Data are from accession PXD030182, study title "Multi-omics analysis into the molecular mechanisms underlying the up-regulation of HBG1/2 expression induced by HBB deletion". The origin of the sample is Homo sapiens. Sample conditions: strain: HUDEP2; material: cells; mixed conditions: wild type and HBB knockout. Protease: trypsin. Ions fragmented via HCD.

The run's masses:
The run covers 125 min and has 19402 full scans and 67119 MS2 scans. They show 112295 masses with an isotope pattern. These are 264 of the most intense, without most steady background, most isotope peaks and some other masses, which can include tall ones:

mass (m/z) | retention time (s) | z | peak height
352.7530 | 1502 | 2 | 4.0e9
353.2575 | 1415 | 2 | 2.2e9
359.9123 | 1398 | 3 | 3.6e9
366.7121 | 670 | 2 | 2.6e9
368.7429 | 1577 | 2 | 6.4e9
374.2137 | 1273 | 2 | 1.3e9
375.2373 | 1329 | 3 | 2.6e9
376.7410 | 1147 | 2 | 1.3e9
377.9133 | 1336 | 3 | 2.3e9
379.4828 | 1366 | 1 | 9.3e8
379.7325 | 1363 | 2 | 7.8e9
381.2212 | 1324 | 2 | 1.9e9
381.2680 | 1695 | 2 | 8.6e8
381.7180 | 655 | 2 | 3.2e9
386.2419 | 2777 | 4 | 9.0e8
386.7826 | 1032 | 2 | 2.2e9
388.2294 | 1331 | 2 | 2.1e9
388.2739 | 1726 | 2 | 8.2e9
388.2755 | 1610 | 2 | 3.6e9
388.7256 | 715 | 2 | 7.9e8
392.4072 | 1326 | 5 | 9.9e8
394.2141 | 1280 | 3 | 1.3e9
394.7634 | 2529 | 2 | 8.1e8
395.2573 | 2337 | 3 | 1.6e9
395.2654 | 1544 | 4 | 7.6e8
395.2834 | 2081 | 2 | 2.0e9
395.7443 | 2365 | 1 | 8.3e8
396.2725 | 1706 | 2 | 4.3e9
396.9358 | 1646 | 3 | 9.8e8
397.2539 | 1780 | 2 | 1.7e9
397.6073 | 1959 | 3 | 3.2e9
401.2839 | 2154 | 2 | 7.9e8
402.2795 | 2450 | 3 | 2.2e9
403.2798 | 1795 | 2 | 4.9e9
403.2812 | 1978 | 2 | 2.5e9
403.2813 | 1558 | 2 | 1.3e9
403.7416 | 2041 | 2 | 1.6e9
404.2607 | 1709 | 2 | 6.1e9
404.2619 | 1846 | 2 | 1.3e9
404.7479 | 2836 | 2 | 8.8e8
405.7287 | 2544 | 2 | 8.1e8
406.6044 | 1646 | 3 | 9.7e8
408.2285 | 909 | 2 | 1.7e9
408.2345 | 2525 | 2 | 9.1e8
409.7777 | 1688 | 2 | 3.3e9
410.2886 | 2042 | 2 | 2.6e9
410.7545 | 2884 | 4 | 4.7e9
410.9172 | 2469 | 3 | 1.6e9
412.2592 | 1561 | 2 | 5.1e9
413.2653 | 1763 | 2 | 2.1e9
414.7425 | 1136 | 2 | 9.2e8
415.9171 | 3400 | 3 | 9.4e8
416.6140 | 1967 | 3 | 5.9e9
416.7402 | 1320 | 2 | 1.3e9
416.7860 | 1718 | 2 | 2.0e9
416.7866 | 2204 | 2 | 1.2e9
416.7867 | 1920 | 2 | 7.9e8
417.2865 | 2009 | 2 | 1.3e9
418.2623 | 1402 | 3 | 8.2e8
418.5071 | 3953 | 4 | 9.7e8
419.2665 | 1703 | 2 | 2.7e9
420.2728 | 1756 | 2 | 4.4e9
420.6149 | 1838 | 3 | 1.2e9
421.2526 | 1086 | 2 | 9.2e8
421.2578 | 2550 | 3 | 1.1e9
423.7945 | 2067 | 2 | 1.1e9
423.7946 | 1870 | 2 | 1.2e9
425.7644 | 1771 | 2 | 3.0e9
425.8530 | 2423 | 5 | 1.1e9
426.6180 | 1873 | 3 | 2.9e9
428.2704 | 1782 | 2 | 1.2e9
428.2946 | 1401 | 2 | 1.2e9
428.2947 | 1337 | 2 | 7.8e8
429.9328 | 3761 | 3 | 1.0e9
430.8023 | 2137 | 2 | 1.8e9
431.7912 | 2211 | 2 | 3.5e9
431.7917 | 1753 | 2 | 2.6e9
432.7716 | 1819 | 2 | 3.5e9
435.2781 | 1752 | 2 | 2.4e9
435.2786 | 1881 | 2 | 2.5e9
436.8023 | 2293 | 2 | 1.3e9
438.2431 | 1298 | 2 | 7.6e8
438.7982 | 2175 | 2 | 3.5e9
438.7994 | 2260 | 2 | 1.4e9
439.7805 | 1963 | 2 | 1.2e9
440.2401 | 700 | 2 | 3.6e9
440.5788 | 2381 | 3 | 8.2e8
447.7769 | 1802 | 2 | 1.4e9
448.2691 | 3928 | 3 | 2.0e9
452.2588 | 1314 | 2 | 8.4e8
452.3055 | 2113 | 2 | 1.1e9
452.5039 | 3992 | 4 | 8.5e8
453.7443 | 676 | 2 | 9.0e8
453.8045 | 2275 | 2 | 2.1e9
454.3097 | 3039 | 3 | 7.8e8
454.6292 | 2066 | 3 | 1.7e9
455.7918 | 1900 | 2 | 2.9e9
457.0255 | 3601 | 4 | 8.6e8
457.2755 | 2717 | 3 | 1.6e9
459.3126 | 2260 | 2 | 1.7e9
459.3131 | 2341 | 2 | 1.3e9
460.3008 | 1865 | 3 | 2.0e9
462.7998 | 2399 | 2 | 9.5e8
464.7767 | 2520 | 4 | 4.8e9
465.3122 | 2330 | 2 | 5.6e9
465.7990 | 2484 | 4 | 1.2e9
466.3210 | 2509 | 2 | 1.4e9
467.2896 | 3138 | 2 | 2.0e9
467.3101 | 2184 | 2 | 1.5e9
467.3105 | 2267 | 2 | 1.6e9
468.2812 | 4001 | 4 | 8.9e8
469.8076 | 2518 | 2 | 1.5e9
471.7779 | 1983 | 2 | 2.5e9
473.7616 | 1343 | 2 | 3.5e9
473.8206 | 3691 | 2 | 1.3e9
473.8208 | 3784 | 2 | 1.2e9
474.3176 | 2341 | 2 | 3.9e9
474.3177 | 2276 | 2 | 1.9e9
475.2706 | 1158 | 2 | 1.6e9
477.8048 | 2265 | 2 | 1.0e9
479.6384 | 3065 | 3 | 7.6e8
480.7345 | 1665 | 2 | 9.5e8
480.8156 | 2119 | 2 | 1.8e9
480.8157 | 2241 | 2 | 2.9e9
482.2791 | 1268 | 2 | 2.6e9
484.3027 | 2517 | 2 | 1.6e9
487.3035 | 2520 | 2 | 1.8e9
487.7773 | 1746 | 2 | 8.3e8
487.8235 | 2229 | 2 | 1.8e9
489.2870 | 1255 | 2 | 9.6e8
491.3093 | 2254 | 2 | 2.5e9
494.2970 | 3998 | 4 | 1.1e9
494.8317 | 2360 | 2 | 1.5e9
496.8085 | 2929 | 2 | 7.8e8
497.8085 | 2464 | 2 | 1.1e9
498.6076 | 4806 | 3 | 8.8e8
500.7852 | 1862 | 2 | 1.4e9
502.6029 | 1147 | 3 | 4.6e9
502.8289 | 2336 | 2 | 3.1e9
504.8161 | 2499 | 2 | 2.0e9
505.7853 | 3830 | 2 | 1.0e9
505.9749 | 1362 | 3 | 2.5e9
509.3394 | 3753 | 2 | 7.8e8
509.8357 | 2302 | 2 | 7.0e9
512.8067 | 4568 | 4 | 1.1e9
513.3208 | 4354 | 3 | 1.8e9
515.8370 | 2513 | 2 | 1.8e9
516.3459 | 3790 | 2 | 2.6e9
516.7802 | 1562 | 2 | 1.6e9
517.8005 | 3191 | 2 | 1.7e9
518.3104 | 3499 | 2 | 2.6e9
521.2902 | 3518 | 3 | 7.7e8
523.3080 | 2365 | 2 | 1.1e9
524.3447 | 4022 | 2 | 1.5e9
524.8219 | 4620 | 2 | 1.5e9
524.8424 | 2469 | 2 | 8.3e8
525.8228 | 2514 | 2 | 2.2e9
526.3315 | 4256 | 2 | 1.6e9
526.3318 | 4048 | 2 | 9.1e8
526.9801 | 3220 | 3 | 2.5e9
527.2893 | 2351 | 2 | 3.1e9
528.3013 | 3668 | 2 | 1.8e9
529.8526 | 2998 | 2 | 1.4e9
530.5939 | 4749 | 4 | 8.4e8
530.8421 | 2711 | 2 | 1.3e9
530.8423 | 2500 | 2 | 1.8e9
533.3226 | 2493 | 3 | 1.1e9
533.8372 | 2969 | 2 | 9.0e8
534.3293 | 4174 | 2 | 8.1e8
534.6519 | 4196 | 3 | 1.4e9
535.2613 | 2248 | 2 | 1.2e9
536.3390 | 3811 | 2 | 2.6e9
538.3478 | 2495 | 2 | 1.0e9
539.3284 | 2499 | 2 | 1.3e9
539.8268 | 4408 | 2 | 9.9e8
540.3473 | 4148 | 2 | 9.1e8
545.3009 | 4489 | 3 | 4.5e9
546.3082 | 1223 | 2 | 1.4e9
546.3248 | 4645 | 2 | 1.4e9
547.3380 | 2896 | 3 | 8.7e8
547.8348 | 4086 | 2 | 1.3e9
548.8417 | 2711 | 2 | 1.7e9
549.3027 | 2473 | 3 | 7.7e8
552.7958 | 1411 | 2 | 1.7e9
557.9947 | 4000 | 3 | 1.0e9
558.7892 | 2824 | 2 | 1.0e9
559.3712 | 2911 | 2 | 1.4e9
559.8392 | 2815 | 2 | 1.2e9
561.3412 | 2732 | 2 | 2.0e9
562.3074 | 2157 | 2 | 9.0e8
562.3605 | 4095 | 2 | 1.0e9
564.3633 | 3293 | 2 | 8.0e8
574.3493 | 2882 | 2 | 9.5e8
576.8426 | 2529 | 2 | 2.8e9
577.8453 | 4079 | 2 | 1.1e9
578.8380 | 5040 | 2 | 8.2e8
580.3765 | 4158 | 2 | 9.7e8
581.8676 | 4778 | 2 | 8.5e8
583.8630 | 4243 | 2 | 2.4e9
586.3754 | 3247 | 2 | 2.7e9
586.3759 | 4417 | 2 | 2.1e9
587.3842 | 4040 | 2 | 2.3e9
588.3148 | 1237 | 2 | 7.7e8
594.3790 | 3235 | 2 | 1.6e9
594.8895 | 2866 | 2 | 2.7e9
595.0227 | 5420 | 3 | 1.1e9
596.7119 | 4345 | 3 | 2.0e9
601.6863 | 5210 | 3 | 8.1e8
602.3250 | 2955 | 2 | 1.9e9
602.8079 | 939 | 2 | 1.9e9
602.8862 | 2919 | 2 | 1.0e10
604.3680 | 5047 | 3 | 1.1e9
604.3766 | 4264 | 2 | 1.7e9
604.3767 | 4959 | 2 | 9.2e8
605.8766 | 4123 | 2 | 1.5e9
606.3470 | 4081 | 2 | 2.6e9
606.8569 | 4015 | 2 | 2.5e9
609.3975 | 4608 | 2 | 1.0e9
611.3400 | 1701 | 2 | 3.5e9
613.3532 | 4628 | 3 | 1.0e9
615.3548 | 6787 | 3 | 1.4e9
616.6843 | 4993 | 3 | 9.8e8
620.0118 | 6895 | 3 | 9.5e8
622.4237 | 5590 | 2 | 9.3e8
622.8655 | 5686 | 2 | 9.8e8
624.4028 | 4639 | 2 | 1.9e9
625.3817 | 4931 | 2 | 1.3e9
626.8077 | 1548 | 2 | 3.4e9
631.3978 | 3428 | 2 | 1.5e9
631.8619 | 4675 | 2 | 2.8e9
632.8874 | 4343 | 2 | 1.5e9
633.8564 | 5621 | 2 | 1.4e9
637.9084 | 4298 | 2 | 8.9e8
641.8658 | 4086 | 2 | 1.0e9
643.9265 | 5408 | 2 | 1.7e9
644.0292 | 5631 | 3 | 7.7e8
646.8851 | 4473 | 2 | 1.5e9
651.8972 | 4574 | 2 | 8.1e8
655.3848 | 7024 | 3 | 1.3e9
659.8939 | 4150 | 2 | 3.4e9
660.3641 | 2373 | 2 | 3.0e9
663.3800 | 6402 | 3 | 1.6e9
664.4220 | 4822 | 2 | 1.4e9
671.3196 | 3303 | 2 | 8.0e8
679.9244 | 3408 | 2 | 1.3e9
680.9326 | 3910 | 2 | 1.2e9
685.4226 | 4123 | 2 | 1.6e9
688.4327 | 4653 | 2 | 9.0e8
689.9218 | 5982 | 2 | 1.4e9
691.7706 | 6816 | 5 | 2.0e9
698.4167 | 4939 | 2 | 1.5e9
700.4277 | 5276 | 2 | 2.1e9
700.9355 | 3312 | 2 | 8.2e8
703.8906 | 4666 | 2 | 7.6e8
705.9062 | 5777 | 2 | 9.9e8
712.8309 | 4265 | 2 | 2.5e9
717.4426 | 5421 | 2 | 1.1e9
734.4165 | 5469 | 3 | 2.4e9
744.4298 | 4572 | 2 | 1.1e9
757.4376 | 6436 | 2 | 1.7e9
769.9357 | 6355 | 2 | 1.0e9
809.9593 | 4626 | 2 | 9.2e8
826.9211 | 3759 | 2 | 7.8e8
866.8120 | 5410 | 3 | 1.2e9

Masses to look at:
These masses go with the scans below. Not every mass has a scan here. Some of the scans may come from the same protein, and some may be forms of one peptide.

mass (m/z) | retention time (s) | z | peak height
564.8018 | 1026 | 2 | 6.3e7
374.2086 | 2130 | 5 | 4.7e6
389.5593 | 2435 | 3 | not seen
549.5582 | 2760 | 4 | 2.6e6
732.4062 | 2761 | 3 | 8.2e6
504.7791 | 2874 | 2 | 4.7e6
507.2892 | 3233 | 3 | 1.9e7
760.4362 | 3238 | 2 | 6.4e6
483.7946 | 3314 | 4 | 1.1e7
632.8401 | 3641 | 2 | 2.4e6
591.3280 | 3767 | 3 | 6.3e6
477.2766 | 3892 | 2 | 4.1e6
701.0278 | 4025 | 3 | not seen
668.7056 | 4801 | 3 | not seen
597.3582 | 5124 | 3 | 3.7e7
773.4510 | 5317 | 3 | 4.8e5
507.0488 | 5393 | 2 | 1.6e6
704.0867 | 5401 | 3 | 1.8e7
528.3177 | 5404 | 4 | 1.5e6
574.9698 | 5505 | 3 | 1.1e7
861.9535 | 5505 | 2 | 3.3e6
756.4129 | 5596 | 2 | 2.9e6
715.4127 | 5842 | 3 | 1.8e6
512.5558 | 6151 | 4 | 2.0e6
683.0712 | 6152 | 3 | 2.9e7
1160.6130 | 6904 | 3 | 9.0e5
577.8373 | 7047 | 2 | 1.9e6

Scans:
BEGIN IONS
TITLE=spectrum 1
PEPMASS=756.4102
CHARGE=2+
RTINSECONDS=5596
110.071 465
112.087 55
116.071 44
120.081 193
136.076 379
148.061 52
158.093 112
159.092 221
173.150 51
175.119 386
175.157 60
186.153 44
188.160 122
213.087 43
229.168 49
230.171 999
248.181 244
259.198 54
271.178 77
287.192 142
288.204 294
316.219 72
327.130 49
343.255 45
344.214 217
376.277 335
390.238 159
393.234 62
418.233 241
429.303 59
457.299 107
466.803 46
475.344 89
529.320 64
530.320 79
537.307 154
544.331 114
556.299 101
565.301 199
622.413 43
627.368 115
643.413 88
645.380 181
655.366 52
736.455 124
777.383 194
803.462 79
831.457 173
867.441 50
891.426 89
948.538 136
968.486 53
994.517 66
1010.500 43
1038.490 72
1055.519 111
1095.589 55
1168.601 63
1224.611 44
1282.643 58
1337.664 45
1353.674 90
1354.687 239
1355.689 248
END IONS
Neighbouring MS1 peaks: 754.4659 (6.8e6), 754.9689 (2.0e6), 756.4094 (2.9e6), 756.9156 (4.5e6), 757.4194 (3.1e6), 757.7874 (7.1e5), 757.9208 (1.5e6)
First choice: [TMT6plex]-NLSTWYTELR
Match confidence: 0.99
Matched peaks: R-NH3 immonium 112.087 | Y immonium 136.076 | y1-NH3 158.093 | W immonium 159.092 | y1 175.119 | tag ion 230.171 | y2-NH3 271.178 | y2 288.204 | a1 316.219 | b1 344.214 | a2 429.303 | b2 457.299 | b3 544.331 | b4-H2O 627.368 | b4 645.380 | a5 803.462 | b5 831.457 | y6 867.441 | y7 968.486 | b6 994.517 | y8-NH3 1038.490 | y8 1055.519 | y9 1168.601 | b8 1224.611

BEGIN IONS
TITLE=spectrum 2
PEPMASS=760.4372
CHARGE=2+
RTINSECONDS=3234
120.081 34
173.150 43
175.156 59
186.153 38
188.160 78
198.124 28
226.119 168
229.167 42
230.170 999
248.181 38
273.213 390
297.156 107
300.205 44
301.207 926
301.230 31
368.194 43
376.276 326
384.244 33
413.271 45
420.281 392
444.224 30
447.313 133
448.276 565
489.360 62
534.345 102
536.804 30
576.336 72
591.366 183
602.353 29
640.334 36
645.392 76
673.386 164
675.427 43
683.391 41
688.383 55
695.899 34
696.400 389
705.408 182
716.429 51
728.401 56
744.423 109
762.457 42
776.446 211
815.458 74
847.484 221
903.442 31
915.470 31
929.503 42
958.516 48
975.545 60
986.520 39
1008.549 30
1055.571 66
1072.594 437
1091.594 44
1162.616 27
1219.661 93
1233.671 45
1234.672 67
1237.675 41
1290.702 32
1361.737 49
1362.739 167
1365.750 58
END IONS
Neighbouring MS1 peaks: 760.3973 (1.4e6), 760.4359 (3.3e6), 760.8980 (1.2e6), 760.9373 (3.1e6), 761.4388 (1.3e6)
First choice: [TMT6plex]-AFPQAANGSAK[TMT6plex]
Match confidence: 0.99
Matched peaks: F immonium 120.081 | internal PQ-CO 198.124 | internal PQ 226.119 | tag ion 230.170 | a1 273.213 | internal PQA 297.156 | b1 301.207 | internal PQAA 368.194 | y1 376.276 | a2 420.281 | internal FPQA 444.224 | y2 447.313 | b2 448.276 | y3 534.345 | y9 2+ 536.804 | y4 591.366 | a4 645.392 | b4 673.386 | y5-NH3 688.383 | y5 705.408 | a5 716.429 | b5 744.423 | y6 776.446 | b6 815.458 | y7 847.484 | b7 929.503 | y8-NH3 958.516 | y8 975.545 | b8 986.520 | y9-NH3 1055.571 | y9 1072.594 | y10 1219.661

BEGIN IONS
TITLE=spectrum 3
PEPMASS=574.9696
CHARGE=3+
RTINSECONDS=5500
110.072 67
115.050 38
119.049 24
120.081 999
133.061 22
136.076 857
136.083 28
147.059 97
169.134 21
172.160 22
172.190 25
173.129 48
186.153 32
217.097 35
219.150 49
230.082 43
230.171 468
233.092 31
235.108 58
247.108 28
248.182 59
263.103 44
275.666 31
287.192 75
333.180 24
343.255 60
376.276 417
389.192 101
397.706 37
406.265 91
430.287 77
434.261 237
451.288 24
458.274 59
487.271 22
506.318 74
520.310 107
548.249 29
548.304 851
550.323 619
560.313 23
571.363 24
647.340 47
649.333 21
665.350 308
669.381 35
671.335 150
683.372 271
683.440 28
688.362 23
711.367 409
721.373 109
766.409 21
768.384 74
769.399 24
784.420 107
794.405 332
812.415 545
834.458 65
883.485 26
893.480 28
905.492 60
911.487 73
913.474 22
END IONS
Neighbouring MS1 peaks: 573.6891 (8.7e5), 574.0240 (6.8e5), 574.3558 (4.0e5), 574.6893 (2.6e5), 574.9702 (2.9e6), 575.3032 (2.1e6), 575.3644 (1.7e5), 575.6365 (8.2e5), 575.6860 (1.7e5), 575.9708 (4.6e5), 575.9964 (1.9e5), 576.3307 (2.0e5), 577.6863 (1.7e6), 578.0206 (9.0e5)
First choice: [+229.1629]-GFNYTVFDC[+71.0371]K[+229.1629]
Match confidence: 0.90
Matched peaks: F immonium 120.081 | Y immonium 136.076 | tag ion 230.171 | internal FD-CO 235.108 | internal FD 263.103 | y2 2+ 275.666 | b1 287.192 | y3 2+ 333.180 | y1 376.276 | y4-H2O 2+ 397.706 | a2 406.265 | b2 434.261 | a3 520.310 | b3 548.304 | y2 550.323 | y3-H2O 647.340 | y3 665.350 | a4 683.372 | b4 711.367 | a5 784.420 | b5-H2O 794.405 | b5 812.415 | a6 883.485 | b6-H2O 893.480 | b6 911.487

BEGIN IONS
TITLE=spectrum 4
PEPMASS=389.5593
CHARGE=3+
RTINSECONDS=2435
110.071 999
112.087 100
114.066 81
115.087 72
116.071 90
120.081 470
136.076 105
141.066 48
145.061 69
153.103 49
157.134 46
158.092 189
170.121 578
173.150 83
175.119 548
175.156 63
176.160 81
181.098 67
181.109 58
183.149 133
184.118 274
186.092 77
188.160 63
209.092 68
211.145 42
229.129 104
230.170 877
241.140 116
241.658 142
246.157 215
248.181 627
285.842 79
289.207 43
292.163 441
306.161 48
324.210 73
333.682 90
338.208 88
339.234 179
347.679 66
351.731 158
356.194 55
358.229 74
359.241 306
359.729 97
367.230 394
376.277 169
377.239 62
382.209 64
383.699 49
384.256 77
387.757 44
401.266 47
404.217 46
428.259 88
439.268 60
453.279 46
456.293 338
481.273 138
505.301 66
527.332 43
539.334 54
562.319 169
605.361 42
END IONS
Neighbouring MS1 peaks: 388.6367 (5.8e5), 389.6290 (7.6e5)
First choice: none found

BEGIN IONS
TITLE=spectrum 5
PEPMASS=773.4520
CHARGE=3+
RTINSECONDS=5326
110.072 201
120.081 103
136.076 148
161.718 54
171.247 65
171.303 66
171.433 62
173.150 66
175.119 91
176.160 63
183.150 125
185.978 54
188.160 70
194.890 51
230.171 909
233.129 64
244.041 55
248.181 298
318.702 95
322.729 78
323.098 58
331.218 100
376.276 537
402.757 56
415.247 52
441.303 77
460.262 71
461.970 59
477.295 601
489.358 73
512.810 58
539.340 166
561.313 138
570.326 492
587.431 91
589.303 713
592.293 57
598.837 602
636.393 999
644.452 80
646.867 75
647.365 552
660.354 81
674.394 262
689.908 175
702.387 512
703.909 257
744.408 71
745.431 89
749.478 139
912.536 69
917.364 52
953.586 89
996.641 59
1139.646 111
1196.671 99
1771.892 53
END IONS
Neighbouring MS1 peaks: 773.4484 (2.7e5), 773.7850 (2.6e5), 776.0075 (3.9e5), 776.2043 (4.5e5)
First choice: [TMT6plex]-K[TMT6plex]GPPDADGPLYLPYK[TMT6plex]
Match confidence: 0.99
Matched peaks: Y immonium 136.076 | tag ion 230.171 | y3 2+ 318.702 | b2 2+ 322.729 | y1 376.276 | b5 2+ 477.295 | b6 2+ 512.810 | y2 539.340 | b7 2+ 570.326 | b1 587.431 | b8 2+ 598.837 | y3 636.393 | b2 644.452 | b9 2+ 647.365 | b10 2+ 703.909 | y4 749.478 | y5 912.536 | b5 953.586 | b7 1139.646 | b8 1196.671

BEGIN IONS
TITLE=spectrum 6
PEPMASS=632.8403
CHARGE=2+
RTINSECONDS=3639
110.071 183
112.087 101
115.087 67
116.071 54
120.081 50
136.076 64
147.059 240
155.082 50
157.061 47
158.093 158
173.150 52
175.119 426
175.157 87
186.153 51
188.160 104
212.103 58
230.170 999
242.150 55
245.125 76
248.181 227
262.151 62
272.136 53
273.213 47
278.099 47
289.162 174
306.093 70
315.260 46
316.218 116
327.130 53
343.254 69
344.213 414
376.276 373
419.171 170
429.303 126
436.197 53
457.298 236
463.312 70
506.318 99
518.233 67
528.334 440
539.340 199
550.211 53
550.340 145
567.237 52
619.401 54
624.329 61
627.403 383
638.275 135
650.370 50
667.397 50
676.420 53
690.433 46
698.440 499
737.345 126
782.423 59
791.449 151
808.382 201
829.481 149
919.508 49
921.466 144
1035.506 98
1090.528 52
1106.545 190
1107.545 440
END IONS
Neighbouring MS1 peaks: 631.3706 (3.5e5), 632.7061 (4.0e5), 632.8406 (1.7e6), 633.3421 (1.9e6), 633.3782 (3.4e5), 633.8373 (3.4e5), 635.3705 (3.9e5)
First choice: [+229.1629]-NLAVAMC[+71.0371]SR
Match confidence: 0.90
Matched peaks: R-NH3 immonium 112.087 | y1-NH3 158.093 | y1 175.119 | tag ion 230.170 | internal AVA 242.150 | y2-NH3 245.125 | y2 262.151 | internal MC[+71.0371]-CO 278.099 | internal MC[+71.0371] 306.093 | a1 316.218 | b1 344.213 | y3-NH3 419.171 | a2 429.303 | y3 436.197 | b2 457.298 | b3 528.334 | y4-NH3 550.211 | y4 567.237 | prec-NH3 2+ 624.329 | b4 627.403 | y5 638.275 | b5 698.440 | y6 737.345 | y7 808.382 | b6 829.481 | y8 921.466

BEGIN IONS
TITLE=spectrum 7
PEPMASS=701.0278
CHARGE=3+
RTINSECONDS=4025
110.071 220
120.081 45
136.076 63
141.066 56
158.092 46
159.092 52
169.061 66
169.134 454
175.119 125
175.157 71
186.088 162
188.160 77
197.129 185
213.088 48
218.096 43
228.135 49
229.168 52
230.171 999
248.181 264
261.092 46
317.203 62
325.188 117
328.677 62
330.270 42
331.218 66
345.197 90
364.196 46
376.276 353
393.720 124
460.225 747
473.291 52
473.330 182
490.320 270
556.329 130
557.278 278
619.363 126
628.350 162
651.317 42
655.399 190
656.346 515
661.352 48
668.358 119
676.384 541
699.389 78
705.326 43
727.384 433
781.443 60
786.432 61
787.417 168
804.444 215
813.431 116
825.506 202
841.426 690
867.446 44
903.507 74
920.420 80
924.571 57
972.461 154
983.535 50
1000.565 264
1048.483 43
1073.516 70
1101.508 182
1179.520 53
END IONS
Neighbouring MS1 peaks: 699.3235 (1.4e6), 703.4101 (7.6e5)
First choice: [TMT6plex]-DDPVANMEPVQGENK[TMT6plex]
Match confidence: 0.99
Matched peaks: internal AN-CO 158.092 | internal PV-CO 169.134 | internal AN 186.088 | internal PV 197.129 | internal DP 213.088 | internal VQ 228.135 | tag ion 230.171 | internal ME 261.092 | a1 317.203 | internal PVQ 325.188 | b1 345.197 | y1 376.276 | y5-H2O 2+ 393.720 | b2 460.225 | y2-NH3 473.291 | y2 490.320 | b3 557.278 | y3 619.363 | a4 628.350 | b4 656.346 | y4 676.384 | a5 699.389 | b5 727.384 | y5-H2O 786.432 | y5-NH3 787.417 | y5 804.444 | a6 813.431 | b6 841.426 | y6 903.507 | b7 972.461 | y7-NH3 983.535 | y7 1000.565 | a8 1073.516 | b8 1101.508

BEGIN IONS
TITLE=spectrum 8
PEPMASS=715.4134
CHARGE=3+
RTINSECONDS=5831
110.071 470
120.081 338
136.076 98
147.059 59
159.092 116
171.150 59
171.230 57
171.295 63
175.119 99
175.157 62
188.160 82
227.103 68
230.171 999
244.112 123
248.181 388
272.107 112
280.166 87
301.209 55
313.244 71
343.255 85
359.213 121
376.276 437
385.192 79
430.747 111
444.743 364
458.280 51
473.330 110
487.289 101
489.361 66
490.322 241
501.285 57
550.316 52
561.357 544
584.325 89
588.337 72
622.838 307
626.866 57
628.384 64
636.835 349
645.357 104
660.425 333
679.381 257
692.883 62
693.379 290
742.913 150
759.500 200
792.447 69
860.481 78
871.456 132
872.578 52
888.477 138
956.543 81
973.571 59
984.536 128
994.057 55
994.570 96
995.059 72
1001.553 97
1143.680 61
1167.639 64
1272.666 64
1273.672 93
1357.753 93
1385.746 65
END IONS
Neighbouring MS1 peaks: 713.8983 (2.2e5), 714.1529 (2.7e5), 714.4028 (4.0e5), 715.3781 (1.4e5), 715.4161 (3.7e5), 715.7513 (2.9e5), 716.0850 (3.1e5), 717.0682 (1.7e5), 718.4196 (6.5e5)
First choice: [+229.1629]-EFRPEIPC[+71.0371]IVVANK[+229.1629]
Match confidence: 0.90
Matched peaks: F immonium 120.081 | internal PE 227.103 | tag ion 230.171 | internal PC[+71.0371]-CO 244.112 | internal PC[+71.0371] 272.107 | b1 359.213 | y1 376.276 | internal IPC[+71.0371] 385.192 | b5 2+ 444.743 | y2 490.322 | b6 2+ 501.285 | y3 561.357 | b8 2+ 636.835 | b3-NH3 645.357 | y4 660.425 | b9 2+ 693.379 | b10 2+ 742.913 | y5 759.500 | b11 2+ 792.447 | a5 860.481 | b5-NH3 871.456 | y6 872.578 | b5 888.477 | b6-NH3 984.536 | y8 1143.680 | b8 1272.666 | b8 13C 1273.672 | a9 1357.753 | b9 1385.746

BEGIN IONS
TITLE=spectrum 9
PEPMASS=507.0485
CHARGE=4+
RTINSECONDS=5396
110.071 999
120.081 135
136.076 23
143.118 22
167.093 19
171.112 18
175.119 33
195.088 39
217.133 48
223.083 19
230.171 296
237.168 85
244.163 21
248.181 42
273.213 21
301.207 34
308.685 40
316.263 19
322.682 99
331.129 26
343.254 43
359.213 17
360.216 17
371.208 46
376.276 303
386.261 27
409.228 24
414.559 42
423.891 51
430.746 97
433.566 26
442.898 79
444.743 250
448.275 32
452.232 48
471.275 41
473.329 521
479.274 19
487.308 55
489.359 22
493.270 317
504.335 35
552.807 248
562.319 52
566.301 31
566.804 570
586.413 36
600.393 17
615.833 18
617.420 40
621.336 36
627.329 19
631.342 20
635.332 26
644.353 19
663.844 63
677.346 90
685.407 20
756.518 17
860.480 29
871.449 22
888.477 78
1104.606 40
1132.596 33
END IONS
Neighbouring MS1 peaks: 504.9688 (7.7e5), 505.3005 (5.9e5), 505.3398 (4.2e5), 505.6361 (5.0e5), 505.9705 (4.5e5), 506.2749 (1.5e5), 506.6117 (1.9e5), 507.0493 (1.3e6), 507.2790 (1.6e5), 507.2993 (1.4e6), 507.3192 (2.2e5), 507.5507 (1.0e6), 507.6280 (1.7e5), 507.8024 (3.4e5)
First choice: no confident match

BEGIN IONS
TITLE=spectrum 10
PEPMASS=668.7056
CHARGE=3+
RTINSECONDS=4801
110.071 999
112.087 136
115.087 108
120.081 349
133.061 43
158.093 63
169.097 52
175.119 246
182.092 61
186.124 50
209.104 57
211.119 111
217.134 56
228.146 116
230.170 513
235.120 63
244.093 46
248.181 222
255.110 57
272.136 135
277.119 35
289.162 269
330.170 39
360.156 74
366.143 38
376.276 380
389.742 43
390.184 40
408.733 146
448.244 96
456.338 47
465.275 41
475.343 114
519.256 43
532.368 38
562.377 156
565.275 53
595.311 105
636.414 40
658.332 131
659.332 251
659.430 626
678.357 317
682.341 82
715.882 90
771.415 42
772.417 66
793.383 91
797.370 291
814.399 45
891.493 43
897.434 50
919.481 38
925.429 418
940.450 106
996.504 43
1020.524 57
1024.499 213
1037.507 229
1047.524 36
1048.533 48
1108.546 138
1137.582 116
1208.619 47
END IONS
First choice: [TMT6plex]-SMFSDQVLAHPSVK[TMT6plex]
Match confidence: 0.99
Matched peaks: H immonium 110.071 | F immonium 120.081 | internal AH 209.104 | tag ion 230.170 | internal HP 235.120 | internal DQ 244.093 | y1 376.276 | y5-H2O 2+ 389.742 | b2 448.244 | y2 475.343 | y3 562.377 | b3 595.311 | y4 659.430 | b4 682.341 | b5 797.370 | a6 897.434 | b6 925.429 | a7 996.504 | b7 1024.499 | b8 1137.582 | b9 1208.619

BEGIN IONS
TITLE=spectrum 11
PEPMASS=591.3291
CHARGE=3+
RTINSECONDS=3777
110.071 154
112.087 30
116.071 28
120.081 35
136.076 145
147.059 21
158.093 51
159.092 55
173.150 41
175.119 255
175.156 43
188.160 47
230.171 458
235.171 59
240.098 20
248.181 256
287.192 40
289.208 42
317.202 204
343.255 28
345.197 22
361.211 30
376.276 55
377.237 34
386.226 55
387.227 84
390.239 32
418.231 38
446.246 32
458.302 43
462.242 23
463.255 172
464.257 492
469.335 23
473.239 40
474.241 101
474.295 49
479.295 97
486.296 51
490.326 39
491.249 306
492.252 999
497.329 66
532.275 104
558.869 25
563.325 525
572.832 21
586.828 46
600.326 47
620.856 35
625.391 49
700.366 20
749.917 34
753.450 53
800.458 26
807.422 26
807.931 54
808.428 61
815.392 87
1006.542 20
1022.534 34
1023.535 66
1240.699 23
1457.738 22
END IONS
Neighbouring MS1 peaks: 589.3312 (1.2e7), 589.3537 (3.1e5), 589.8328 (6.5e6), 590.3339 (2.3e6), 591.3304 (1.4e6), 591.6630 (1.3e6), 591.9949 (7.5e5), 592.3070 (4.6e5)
First choice: [TMT6plex]-GMNPADK[TMT6plex]PAWAR
Match confidence: 0.99
Matched peaks: R-NH3 immonium 112.087 | y1-NH3 158.093 | W immonium 159.092 | y1 175.119 | tag ion 230.171 | b1 287.192 | a2 390.239 | b2 418.231 | y6 2+ 479.295 | b3 532.275 | y8-H2O 2+ 563.325 | b7 2+ 586.828 | y5 600.326 | y9 2+ 620.856 | b5 700.366 | b6 815.392 | y9 1240.699

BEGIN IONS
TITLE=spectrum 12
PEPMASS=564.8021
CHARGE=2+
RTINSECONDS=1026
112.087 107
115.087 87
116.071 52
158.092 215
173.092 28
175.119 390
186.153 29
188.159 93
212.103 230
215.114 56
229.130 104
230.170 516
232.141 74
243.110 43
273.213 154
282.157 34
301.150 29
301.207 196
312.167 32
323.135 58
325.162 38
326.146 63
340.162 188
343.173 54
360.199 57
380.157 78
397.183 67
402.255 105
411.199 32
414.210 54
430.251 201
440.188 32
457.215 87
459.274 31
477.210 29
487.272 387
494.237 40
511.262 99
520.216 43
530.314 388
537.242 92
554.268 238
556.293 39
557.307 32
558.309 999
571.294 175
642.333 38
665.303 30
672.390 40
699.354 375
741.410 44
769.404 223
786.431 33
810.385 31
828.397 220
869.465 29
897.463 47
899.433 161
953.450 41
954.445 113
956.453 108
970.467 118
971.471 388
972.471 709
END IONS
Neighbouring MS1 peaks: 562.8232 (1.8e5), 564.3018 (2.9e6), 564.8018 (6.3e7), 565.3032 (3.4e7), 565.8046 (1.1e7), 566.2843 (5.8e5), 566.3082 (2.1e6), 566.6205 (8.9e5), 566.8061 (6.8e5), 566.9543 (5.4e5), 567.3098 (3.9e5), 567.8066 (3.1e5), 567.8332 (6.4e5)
First choice: [TMT6plex]-AEGAPNQGR
Match confidence: 0.99
Matched peaks: R-NH3 immonium 112.087 | y1-NH3 158.092 | y1 175.119 | internal PN 212.103 | y2-NH3 215.114 | tag ion 230.170 | y2 232.141 | internal NQ 243.110 | a1 273.213 | b1 301.207 | internal PNQ 340.162 | y3-NH3 343.173 | y3 360.199 | internal PNQG 397.183 | a2 402.255 | internal APNQ 411.199 | b2 430.251 | y4-NH3 457.215 | a3 459.274 | b3 487.272 | a4 530.314 | y5-NH3 554.268 | prec-NH3 2+ 556.293 | b4 558.309 | y5 571.294 | y6 642.333 | y7 699.354 | a6 741.410 | b6 769.404 | y8-H2O 810.385 | y8 828.397 | a7 869.465 | b7 897.463

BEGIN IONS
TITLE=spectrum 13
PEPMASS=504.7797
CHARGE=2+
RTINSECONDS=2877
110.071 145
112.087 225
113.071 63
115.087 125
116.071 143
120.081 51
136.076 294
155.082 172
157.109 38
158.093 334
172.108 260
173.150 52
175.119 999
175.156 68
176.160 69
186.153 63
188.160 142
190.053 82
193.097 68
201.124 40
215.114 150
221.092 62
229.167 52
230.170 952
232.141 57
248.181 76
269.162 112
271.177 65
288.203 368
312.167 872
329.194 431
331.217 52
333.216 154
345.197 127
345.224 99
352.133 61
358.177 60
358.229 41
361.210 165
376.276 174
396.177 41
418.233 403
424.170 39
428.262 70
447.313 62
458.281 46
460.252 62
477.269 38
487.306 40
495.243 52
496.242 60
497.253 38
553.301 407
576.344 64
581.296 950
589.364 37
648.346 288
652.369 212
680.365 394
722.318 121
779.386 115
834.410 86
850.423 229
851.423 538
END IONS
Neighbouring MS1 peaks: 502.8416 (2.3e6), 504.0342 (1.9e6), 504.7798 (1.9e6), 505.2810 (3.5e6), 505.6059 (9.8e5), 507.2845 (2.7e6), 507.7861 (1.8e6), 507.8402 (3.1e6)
First choice: [TMT6plex]-MGYVPGR
Match confidence: 0.99
Matched peaks: R-NH3 immonium 112.087 | Y immonium 136.076 | internal PG 155.082 | y1-H2O 157.109 | y1-NH3 158.093 | y1 175.119 | internal GY-CO 193.097 | y2-NH3 215.114 | internal GY 221.092 | tag ion 230.170 | y2 232.141 | y3-NH3 312.167 | y3 329.194 | a1 333.216 | b1 361.210 | b2 418.233 | y4 428.262 | a3 553.301 | b3 581.296 | y6 648.346 | a4 652.369 | b4 680.365

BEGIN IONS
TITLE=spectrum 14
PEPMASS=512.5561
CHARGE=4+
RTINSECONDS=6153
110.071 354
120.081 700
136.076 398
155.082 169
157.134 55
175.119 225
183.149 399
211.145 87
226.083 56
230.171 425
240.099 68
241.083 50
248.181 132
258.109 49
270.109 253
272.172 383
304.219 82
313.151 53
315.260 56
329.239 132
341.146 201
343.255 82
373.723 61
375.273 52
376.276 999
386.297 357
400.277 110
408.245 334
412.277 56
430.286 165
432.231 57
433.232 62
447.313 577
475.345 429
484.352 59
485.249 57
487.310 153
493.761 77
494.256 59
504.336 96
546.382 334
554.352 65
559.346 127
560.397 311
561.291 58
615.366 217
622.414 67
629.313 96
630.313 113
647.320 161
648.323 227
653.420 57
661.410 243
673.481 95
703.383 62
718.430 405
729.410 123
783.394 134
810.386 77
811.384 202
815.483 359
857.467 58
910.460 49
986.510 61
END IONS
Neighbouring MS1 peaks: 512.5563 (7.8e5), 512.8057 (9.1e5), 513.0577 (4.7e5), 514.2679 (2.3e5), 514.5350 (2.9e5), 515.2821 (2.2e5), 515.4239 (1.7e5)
First choice: [TMT6plex]-VTGQNQEQFLLLAK[TMT6plex]
Match confidence: 0.99
Matched peaks: F immonium 120.081 | tag ion 230.171 | b1 329.239 | y1 376.276 | b2-H2O 412.277 | b2 430.286 | y2 447.313 | b3 487.310 | y3 560.397 | b4 615.366 | y4 673.481 | b5 729.410 | b6 857.467 | b7 986.510

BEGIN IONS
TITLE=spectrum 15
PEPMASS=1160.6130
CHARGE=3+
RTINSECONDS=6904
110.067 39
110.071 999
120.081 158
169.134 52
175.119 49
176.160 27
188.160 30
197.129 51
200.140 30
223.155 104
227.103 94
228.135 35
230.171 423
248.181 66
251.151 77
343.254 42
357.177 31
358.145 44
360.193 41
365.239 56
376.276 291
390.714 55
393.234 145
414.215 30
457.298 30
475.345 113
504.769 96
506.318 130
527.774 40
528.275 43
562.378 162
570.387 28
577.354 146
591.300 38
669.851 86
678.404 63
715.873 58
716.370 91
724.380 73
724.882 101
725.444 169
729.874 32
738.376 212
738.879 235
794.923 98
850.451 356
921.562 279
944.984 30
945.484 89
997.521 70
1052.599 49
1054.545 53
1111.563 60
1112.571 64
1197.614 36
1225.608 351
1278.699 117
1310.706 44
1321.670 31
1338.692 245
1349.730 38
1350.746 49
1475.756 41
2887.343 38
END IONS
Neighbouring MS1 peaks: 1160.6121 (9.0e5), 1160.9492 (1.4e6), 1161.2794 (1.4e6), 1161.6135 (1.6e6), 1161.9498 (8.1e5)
First choice: [TMT6plex]-YLATGDFGGNLHIWNLEAPEMPVYSVK[TMT6plex]
Match confidence: 0.99
Matched peaks: H immonium 110.071 | F immonium 120.081 | internal PV-CO 169.134 | internal PV 197.129 | internal NL-CO 200.140 | internal LH-CO 223.155 | internal PE 227.103 | internal NL 228.135 | tag ion 230.171 | internal LH 251.151 | internal NLE 357.177 | internal PEM 358.145 | internal PVY 360.193 | a1 365.239 | y1 376.276 | b1 393.234 | internal IWN 414.215 | y2 475.345 | b2 506.318 | y3 562.378 | b3 577.354 | b4 678.404 | y4 725.444 | b12 2+ 738.376 | b12 2+ 13C 738.879 | b13 2+ 794.923 | b6 850.451 | y6 921.562 | b15 2+ 944.984 | b7 997.521 | y7 1052.599 | b8 1054.545 | b9 1111.563 | b9 13C 1112.571 | a10 1197.614 | b10 1225.608 | y9 1278.699 | b11-NH3 1321.670 | b11 1338.692 | y10 1349.730 | b12 1475.756

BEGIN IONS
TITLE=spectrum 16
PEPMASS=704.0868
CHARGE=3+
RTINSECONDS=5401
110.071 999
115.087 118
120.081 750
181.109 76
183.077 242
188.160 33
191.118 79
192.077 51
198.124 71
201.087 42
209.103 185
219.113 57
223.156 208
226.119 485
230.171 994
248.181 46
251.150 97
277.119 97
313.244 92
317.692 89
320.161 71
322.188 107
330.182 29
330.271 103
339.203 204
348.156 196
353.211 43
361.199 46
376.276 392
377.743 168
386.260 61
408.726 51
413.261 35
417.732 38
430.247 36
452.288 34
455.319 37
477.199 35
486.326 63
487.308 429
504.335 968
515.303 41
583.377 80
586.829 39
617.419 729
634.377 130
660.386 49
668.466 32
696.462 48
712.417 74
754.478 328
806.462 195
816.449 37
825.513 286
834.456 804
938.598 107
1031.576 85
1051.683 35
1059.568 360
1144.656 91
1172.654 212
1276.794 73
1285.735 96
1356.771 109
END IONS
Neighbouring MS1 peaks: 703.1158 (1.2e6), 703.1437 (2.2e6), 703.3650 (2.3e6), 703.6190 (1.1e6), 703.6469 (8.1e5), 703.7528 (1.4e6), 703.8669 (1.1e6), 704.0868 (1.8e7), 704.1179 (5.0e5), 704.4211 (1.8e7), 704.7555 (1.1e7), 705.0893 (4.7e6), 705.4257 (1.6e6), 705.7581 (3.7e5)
First choice: [Acetyl]-SAFEK[TMT6plex]PQIIAHIQK[TMT6plex]
Match confidence: 0.99
Matched peaks: H immonium 110.071 | F immonium 120.081 | internal AH-CO 181.109 | b2-H2O 183.077 | internal AF-CO 191.118 | internal PQ-CO 198.124 | b2 201.087 | internal AH 209.103 | internal AF 219.113 | internal HI-CO 223.156 | internal PQ 226.119 | tag ion 230.171 | internal HI 251.150 | internal FE 277.119 | a3 320.161 | internal IAH 322.188 | internal PQI 339.203 | b3 348.156 | y1 376.276 | y4 2+ 377.743 | b5-H2O 2+ 408.726 | y5 2+ 413.261 | b5 2+ 417.732 | internal PQII 452.288 | internal K[TMT6plex]P 455.319 | b4 477.199 | y2-H2O 486.326 | y2-NH3 487.308 | y2 504.335 | internal K[TMT6plex]PQ 583.377 | b8 2+ 586.829 | y3 617.419 | internal FEK[TMT6plex] 634.377 | internal PQIIAH 660.386 | internal K[TMT6plex]PQI 696.462 | internal EK[TMT6plex]PQ 712.417 | y4 754.478 | a5 806.462 | b5-H2O 816.449 | y5 825.513 | b5 834.456 | y6 938.598 | a7 1031.576 | y7 1051.683 | b7 1059.568 | a8 1144.656 | b8 1172.654 | y9 1276.794 | b9 1285.735 | b10 1356.771

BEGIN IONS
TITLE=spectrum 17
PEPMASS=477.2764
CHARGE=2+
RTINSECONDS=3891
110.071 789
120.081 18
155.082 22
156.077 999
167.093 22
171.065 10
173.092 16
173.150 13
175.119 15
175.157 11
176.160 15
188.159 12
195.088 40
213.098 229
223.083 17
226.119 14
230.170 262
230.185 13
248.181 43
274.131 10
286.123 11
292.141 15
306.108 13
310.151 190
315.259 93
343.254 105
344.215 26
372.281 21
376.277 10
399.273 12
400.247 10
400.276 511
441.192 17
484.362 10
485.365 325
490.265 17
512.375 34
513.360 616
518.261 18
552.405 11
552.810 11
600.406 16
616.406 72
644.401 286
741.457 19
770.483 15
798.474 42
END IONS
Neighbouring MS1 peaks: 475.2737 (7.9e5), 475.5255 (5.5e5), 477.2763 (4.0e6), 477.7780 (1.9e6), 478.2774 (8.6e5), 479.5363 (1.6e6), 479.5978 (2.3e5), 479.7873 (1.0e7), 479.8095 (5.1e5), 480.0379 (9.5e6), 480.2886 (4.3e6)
First choice: [TMT6plex]-IGIMPGH
Match confidence: 0.98
Matched peaks: H immonium 110.071 | internal PG 155.082 | y1 156.077 | y2-H2O 195.088 | y2 213.098 | tag ion 230.170 | internal MPG 286.123 | y3-H2O 292.141 | y3 310.151 | a1 315.259 | b1 343.254 | a2 372.281 | b2 400.276 | y4 441.192 | a3 485.365 | b3 513.360 | a4 616.406 | b4 644.401 | b5 741.457 | a6 770.483 | b6 798.474

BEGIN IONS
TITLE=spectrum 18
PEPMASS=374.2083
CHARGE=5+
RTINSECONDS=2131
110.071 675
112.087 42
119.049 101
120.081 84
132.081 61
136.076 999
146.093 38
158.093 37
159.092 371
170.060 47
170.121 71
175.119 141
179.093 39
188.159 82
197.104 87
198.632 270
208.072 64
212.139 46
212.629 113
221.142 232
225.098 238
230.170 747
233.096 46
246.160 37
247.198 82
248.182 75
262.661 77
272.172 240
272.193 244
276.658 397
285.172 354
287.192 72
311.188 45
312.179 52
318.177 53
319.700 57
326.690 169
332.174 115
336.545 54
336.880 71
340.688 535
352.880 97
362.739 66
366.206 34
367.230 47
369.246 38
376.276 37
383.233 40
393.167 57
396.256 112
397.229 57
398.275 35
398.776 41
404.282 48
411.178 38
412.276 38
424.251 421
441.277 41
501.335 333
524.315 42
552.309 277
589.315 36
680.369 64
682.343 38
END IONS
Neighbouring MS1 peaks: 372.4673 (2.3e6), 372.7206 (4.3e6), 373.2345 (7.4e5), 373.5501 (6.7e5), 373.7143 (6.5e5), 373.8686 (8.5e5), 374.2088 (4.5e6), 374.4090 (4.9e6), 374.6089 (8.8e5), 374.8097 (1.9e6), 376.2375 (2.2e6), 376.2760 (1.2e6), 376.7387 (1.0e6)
First choice: no confident match

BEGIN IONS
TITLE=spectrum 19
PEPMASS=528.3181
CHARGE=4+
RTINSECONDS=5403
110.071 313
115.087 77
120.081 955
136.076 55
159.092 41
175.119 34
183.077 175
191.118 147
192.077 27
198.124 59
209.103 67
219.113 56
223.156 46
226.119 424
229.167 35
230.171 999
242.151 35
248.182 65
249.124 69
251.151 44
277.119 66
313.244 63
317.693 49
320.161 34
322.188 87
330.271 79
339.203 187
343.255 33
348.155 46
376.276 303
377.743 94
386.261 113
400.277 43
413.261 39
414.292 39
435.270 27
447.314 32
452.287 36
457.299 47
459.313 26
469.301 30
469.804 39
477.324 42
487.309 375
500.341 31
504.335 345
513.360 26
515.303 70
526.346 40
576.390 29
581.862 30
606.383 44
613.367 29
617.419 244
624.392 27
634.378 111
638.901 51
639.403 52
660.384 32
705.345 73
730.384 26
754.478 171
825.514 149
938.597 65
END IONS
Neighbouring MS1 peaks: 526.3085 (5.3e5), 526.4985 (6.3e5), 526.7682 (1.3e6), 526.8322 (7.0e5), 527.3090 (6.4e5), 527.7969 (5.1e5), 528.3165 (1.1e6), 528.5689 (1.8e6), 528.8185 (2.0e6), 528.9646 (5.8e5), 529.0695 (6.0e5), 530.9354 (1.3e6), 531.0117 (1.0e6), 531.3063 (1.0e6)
Same neutral mass as scan 16, at another charge and at about the same time. Recurring here: scan 16's y1, y2, y3, y4, y4 2+, y5, y5 2+ and y6.
First choice: [Acetyl]-SAFEK[TMT6plex]PQIIAHIQK[TMT6plex]
Match confidence: 0.99
Matched peaks: H immonium 110.071 | F immonium 120.081 | b2-H2O 183.077 | internal AF-CO 191.118 | internal PQ-CO 198.124 | internal AH 209.103 | internal AF 219.113 | internal HI-CO 223.156 | internal PQ 226.119 | tag ion 230.171 | internal QI 242.151 | internal FE-CO 249.124 | internal HI 251.151 | internal FE 277.119 | a3 320.161 | internal IAH 322.188 | internal PQI 339.203 | b3 348.155 | y1 376.276 | y4 2+ 377.743 | y5 2+ 413.261 | internal IIAH 435.270 | internal PQII 452.287 | y6 2+ 469.804 | y2-NH3 487.309 | y2 504.335 | y7 2+ 526.346 | y8-NH3 2+ 581.862 | y3 617.419 | internal FEK[TMT6plex] 634.378 | y9 2+ 638.901 | y9 2+ 13C 639.403 | internal PQIIAH 660.384 | y4 754.478 | y5 825.514 | y6 938.597

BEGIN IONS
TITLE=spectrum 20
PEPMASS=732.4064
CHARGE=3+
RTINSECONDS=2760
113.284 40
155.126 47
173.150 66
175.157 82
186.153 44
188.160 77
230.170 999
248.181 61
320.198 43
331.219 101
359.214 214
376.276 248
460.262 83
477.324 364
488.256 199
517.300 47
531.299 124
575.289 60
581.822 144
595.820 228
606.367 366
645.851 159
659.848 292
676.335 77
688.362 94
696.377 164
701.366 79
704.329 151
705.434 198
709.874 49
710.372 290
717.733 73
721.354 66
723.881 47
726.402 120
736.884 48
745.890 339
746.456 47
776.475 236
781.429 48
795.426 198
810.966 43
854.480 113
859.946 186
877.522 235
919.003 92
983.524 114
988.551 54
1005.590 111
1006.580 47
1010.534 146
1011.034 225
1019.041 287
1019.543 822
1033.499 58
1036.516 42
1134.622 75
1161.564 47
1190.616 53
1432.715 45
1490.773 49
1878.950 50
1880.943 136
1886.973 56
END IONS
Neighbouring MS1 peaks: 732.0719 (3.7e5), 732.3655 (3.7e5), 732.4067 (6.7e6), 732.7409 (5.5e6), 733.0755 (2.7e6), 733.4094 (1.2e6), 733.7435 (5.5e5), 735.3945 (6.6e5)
First choice: [TMT6plex]-EESEK[TMT6plex]EQTAVETK[TMT6plex]
Match confidence: 0.99
Matched peaks: tag ion 230.170 | a1 331.219 | b1 359.214 | y1 376.276 | a2 460.262 | y2 477.324 | b2 488.256 | b5 2+ 531.299 | b3 575.289 | b6 2+ 595.820 | y3 606.367 | b7 2+ 659.848 | a4 676.335 | b8-H2O 2+ 701.366 | b4 704.329 | y4 705.434 | b8 2+ 710.372 | prec-H2O 3+ 726.402 | b9-H2O 2+ 736.884 | b9 2+ 745.890 | y5 776.475 | b10 2+ 795.426 | y10 2+ 810.966 | y11 2+ 854.480 | b11 2+ 859.946 | y6 877.522 | y12 2+ 919.003 | y7-NH3 988.551 | y8 1134.622 | b9 1490.773

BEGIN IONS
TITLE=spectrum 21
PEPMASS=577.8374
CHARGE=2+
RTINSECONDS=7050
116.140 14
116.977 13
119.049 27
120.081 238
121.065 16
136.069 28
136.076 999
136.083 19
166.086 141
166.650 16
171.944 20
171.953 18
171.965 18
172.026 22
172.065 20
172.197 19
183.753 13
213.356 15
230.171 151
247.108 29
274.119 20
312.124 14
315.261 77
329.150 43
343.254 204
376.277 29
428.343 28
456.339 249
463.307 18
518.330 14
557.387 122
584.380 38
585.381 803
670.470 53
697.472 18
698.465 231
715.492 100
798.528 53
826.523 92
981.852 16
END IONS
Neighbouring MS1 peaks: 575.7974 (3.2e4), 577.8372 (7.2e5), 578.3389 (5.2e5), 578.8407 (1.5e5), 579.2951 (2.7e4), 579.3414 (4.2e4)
First choice: no peptide assigned

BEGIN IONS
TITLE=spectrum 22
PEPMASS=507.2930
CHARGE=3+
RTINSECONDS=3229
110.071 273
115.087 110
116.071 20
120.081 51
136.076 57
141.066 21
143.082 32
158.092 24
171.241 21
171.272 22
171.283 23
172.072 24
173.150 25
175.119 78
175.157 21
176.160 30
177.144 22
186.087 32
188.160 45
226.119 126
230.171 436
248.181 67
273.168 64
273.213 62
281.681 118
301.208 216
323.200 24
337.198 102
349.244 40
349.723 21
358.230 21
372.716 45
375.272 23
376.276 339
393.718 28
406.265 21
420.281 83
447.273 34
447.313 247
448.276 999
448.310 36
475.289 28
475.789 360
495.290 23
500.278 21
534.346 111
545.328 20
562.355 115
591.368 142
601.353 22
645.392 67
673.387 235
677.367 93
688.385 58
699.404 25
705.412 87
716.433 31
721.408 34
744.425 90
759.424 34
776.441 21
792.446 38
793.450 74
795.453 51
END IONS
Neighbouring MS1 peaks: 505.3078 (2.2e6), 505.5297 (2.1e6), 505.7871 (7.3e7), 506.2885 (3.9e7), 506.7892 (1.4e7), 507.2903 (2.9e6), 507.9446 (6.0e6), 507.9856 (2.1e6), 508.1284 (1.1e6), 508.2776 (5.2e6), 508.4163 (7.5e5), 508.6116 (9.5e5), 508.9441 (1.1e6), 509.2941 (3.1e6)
Same neutral mass as scan 2, at another charge and at about the same time. Recurring here: that scan's b4, b5, y1, y2, y3, y4, y5 and y6.
First choice: [TMT6plex]-AFPQAANGSAK[TMT6plex]
Match confidence: 0.99
Matched peaks: internal AA-CO 115.087 | F immonium 120.081 | internal AA 143.082 | internal AN-CO 158.092 | internal NG 172.072 | internal AN 186.087 | internal PQ 226.119 | tag ion 230.171 | a1 273.213 | b1 301.208 | y1 376.276 | a2 420.281 | y2 447.313 | b2 448.276 | y3 534.346 | b3 545.328 | y4 591.368 | a4 645.392 | b4 673.387 | y5-NH3 688.385 | y5 705.412 | a5 716.433 | b5 744.425 | y6-NH3 759.424 | y6 776.441

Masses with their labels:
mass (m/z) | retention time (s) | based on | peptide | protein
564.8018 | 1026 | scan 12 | [TMT6plex]-AEGAPNQGR | RRBP1
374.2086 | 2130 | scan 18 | unknown | -
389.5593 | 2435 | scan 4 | unknown | -
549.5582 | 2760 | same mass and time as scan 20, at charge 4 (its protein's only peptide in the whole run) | [TMT6plex]-EESEK[TMT6plex]EQTAVETK[TMT6plex] | MKRN1 (rests on one peptide)
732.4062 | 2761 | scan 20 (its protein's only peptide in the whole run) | [TMT6plex]-EESEK[TMT6plex]EQTAVETK[TMT6plex] | MKRN1 (rests on one peptide)
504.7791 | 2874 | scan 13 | [TMT6plex]-MGYVPGR | TFIP11
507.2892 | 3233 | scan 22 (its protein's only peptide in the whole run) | [TMT6plex]-AFPQAANGSAK[TMT6plex] | LYPLA2 (rests on one peptide)
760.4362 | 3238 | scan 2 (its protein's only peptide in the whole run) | [TMT6plex]-AFPQAANGSAK[TMT6plex] | LYPLA2 (rests on one peptide)
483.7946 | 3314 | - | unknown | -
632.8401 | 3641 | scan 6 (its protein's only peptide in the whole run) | [+229.1629]-NLAVAMC[+71.0371]SR | PSMG4 (rests on one peptide)
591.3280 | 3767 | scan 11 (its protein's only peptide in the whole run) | [TMT6plex]-GMNPADK[TMT6plex]PAWAR | MINK1 (rests on one peptide)
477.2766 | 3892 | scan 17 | [TMT6plex]-IGIMPGH | SUCLG1
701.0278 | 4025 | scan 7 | [TMT6plex]-DDPVANMEPVQGENK[TMT6plex] | DNAAF10
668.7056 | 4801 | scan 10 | [TMT6plex]-SMFSDQVLAHPSVK[TMT6plex] | TFIP11
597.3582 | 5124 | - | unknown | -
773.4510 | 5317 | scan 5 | [TMT6plex]-K[TMT6plex]GPPDADGPLYLPYK[TMT6plex] | a variant or close relative of RRBP1
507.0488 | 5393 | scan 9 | unknown | -
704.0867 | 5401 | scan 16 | [Acetyl]-SAFEK[TMT6plex]PQIIAHIQK[TMT6plex] | DNAAF10
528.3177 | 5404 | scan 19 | [Acetyl]-SAFEK[TMT6plex]PQIIAHIQK[TMT6plex] | DNAAF10
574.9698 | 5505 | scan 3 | [+229.1629]-GFNYTVFDC[+71.0371]K[+229.1629] | DNAAF10
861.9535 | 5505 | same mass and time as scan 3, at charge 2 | [+229.1629]-GFNYTVFDC[+71.0371]K[+229.1629] | DNAAF10
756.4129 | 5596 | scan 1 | [TMT6plex]-NLSTWYTELR | RABL2A (or a close relative)
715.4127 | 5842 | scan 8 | [+229.1629]-EFRPEIPC[+71.0371]IVVANK[+229.1629] | RABL2A (or a close relative)
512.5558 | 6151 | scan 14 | [TMT6plex]-VTGQNQEQFLLLAK[TMT6plex] | COPS7A
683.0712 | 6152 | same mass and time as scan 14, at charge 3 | [TMT6plex]-VTGQNQEQFLLLAK[TMT6plex] | COPS7A
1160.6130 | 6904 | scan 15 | [TMT6plex]-YLATGDFGGNLHIWNLEAPEMPVYSVK[TMT6plex] | DNAAF10
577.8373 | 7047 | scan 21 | unknown | -

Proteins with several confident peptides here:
- Scans 1 and 8: 2 peptides of Rab-like protein 2A (RABL2A, Q9UBK7). These scans cover residues 111-134 of its 228 residues. Each could also come from a close relative.
- Scans 3, 7, 15, 16 and 19: 4 peptides of Dynein axonemal assembly factor 10 (DNAAF10, Q96MX6). These scans cover residues 2-25, 82-108 and 150-164 of its 357 residues.
- Scans 5 and 12: 2 peptides of Ribosome-binding protein 1 (RRBP1, Q9P2E9) or of its close relatives.
- Scans 10 and 13: 2 peptides of Tuftelin-interacting protein 11 (TFIP11, Q9UBB9). These scans cover residues 160-166 and 688-701 of its 837 residues.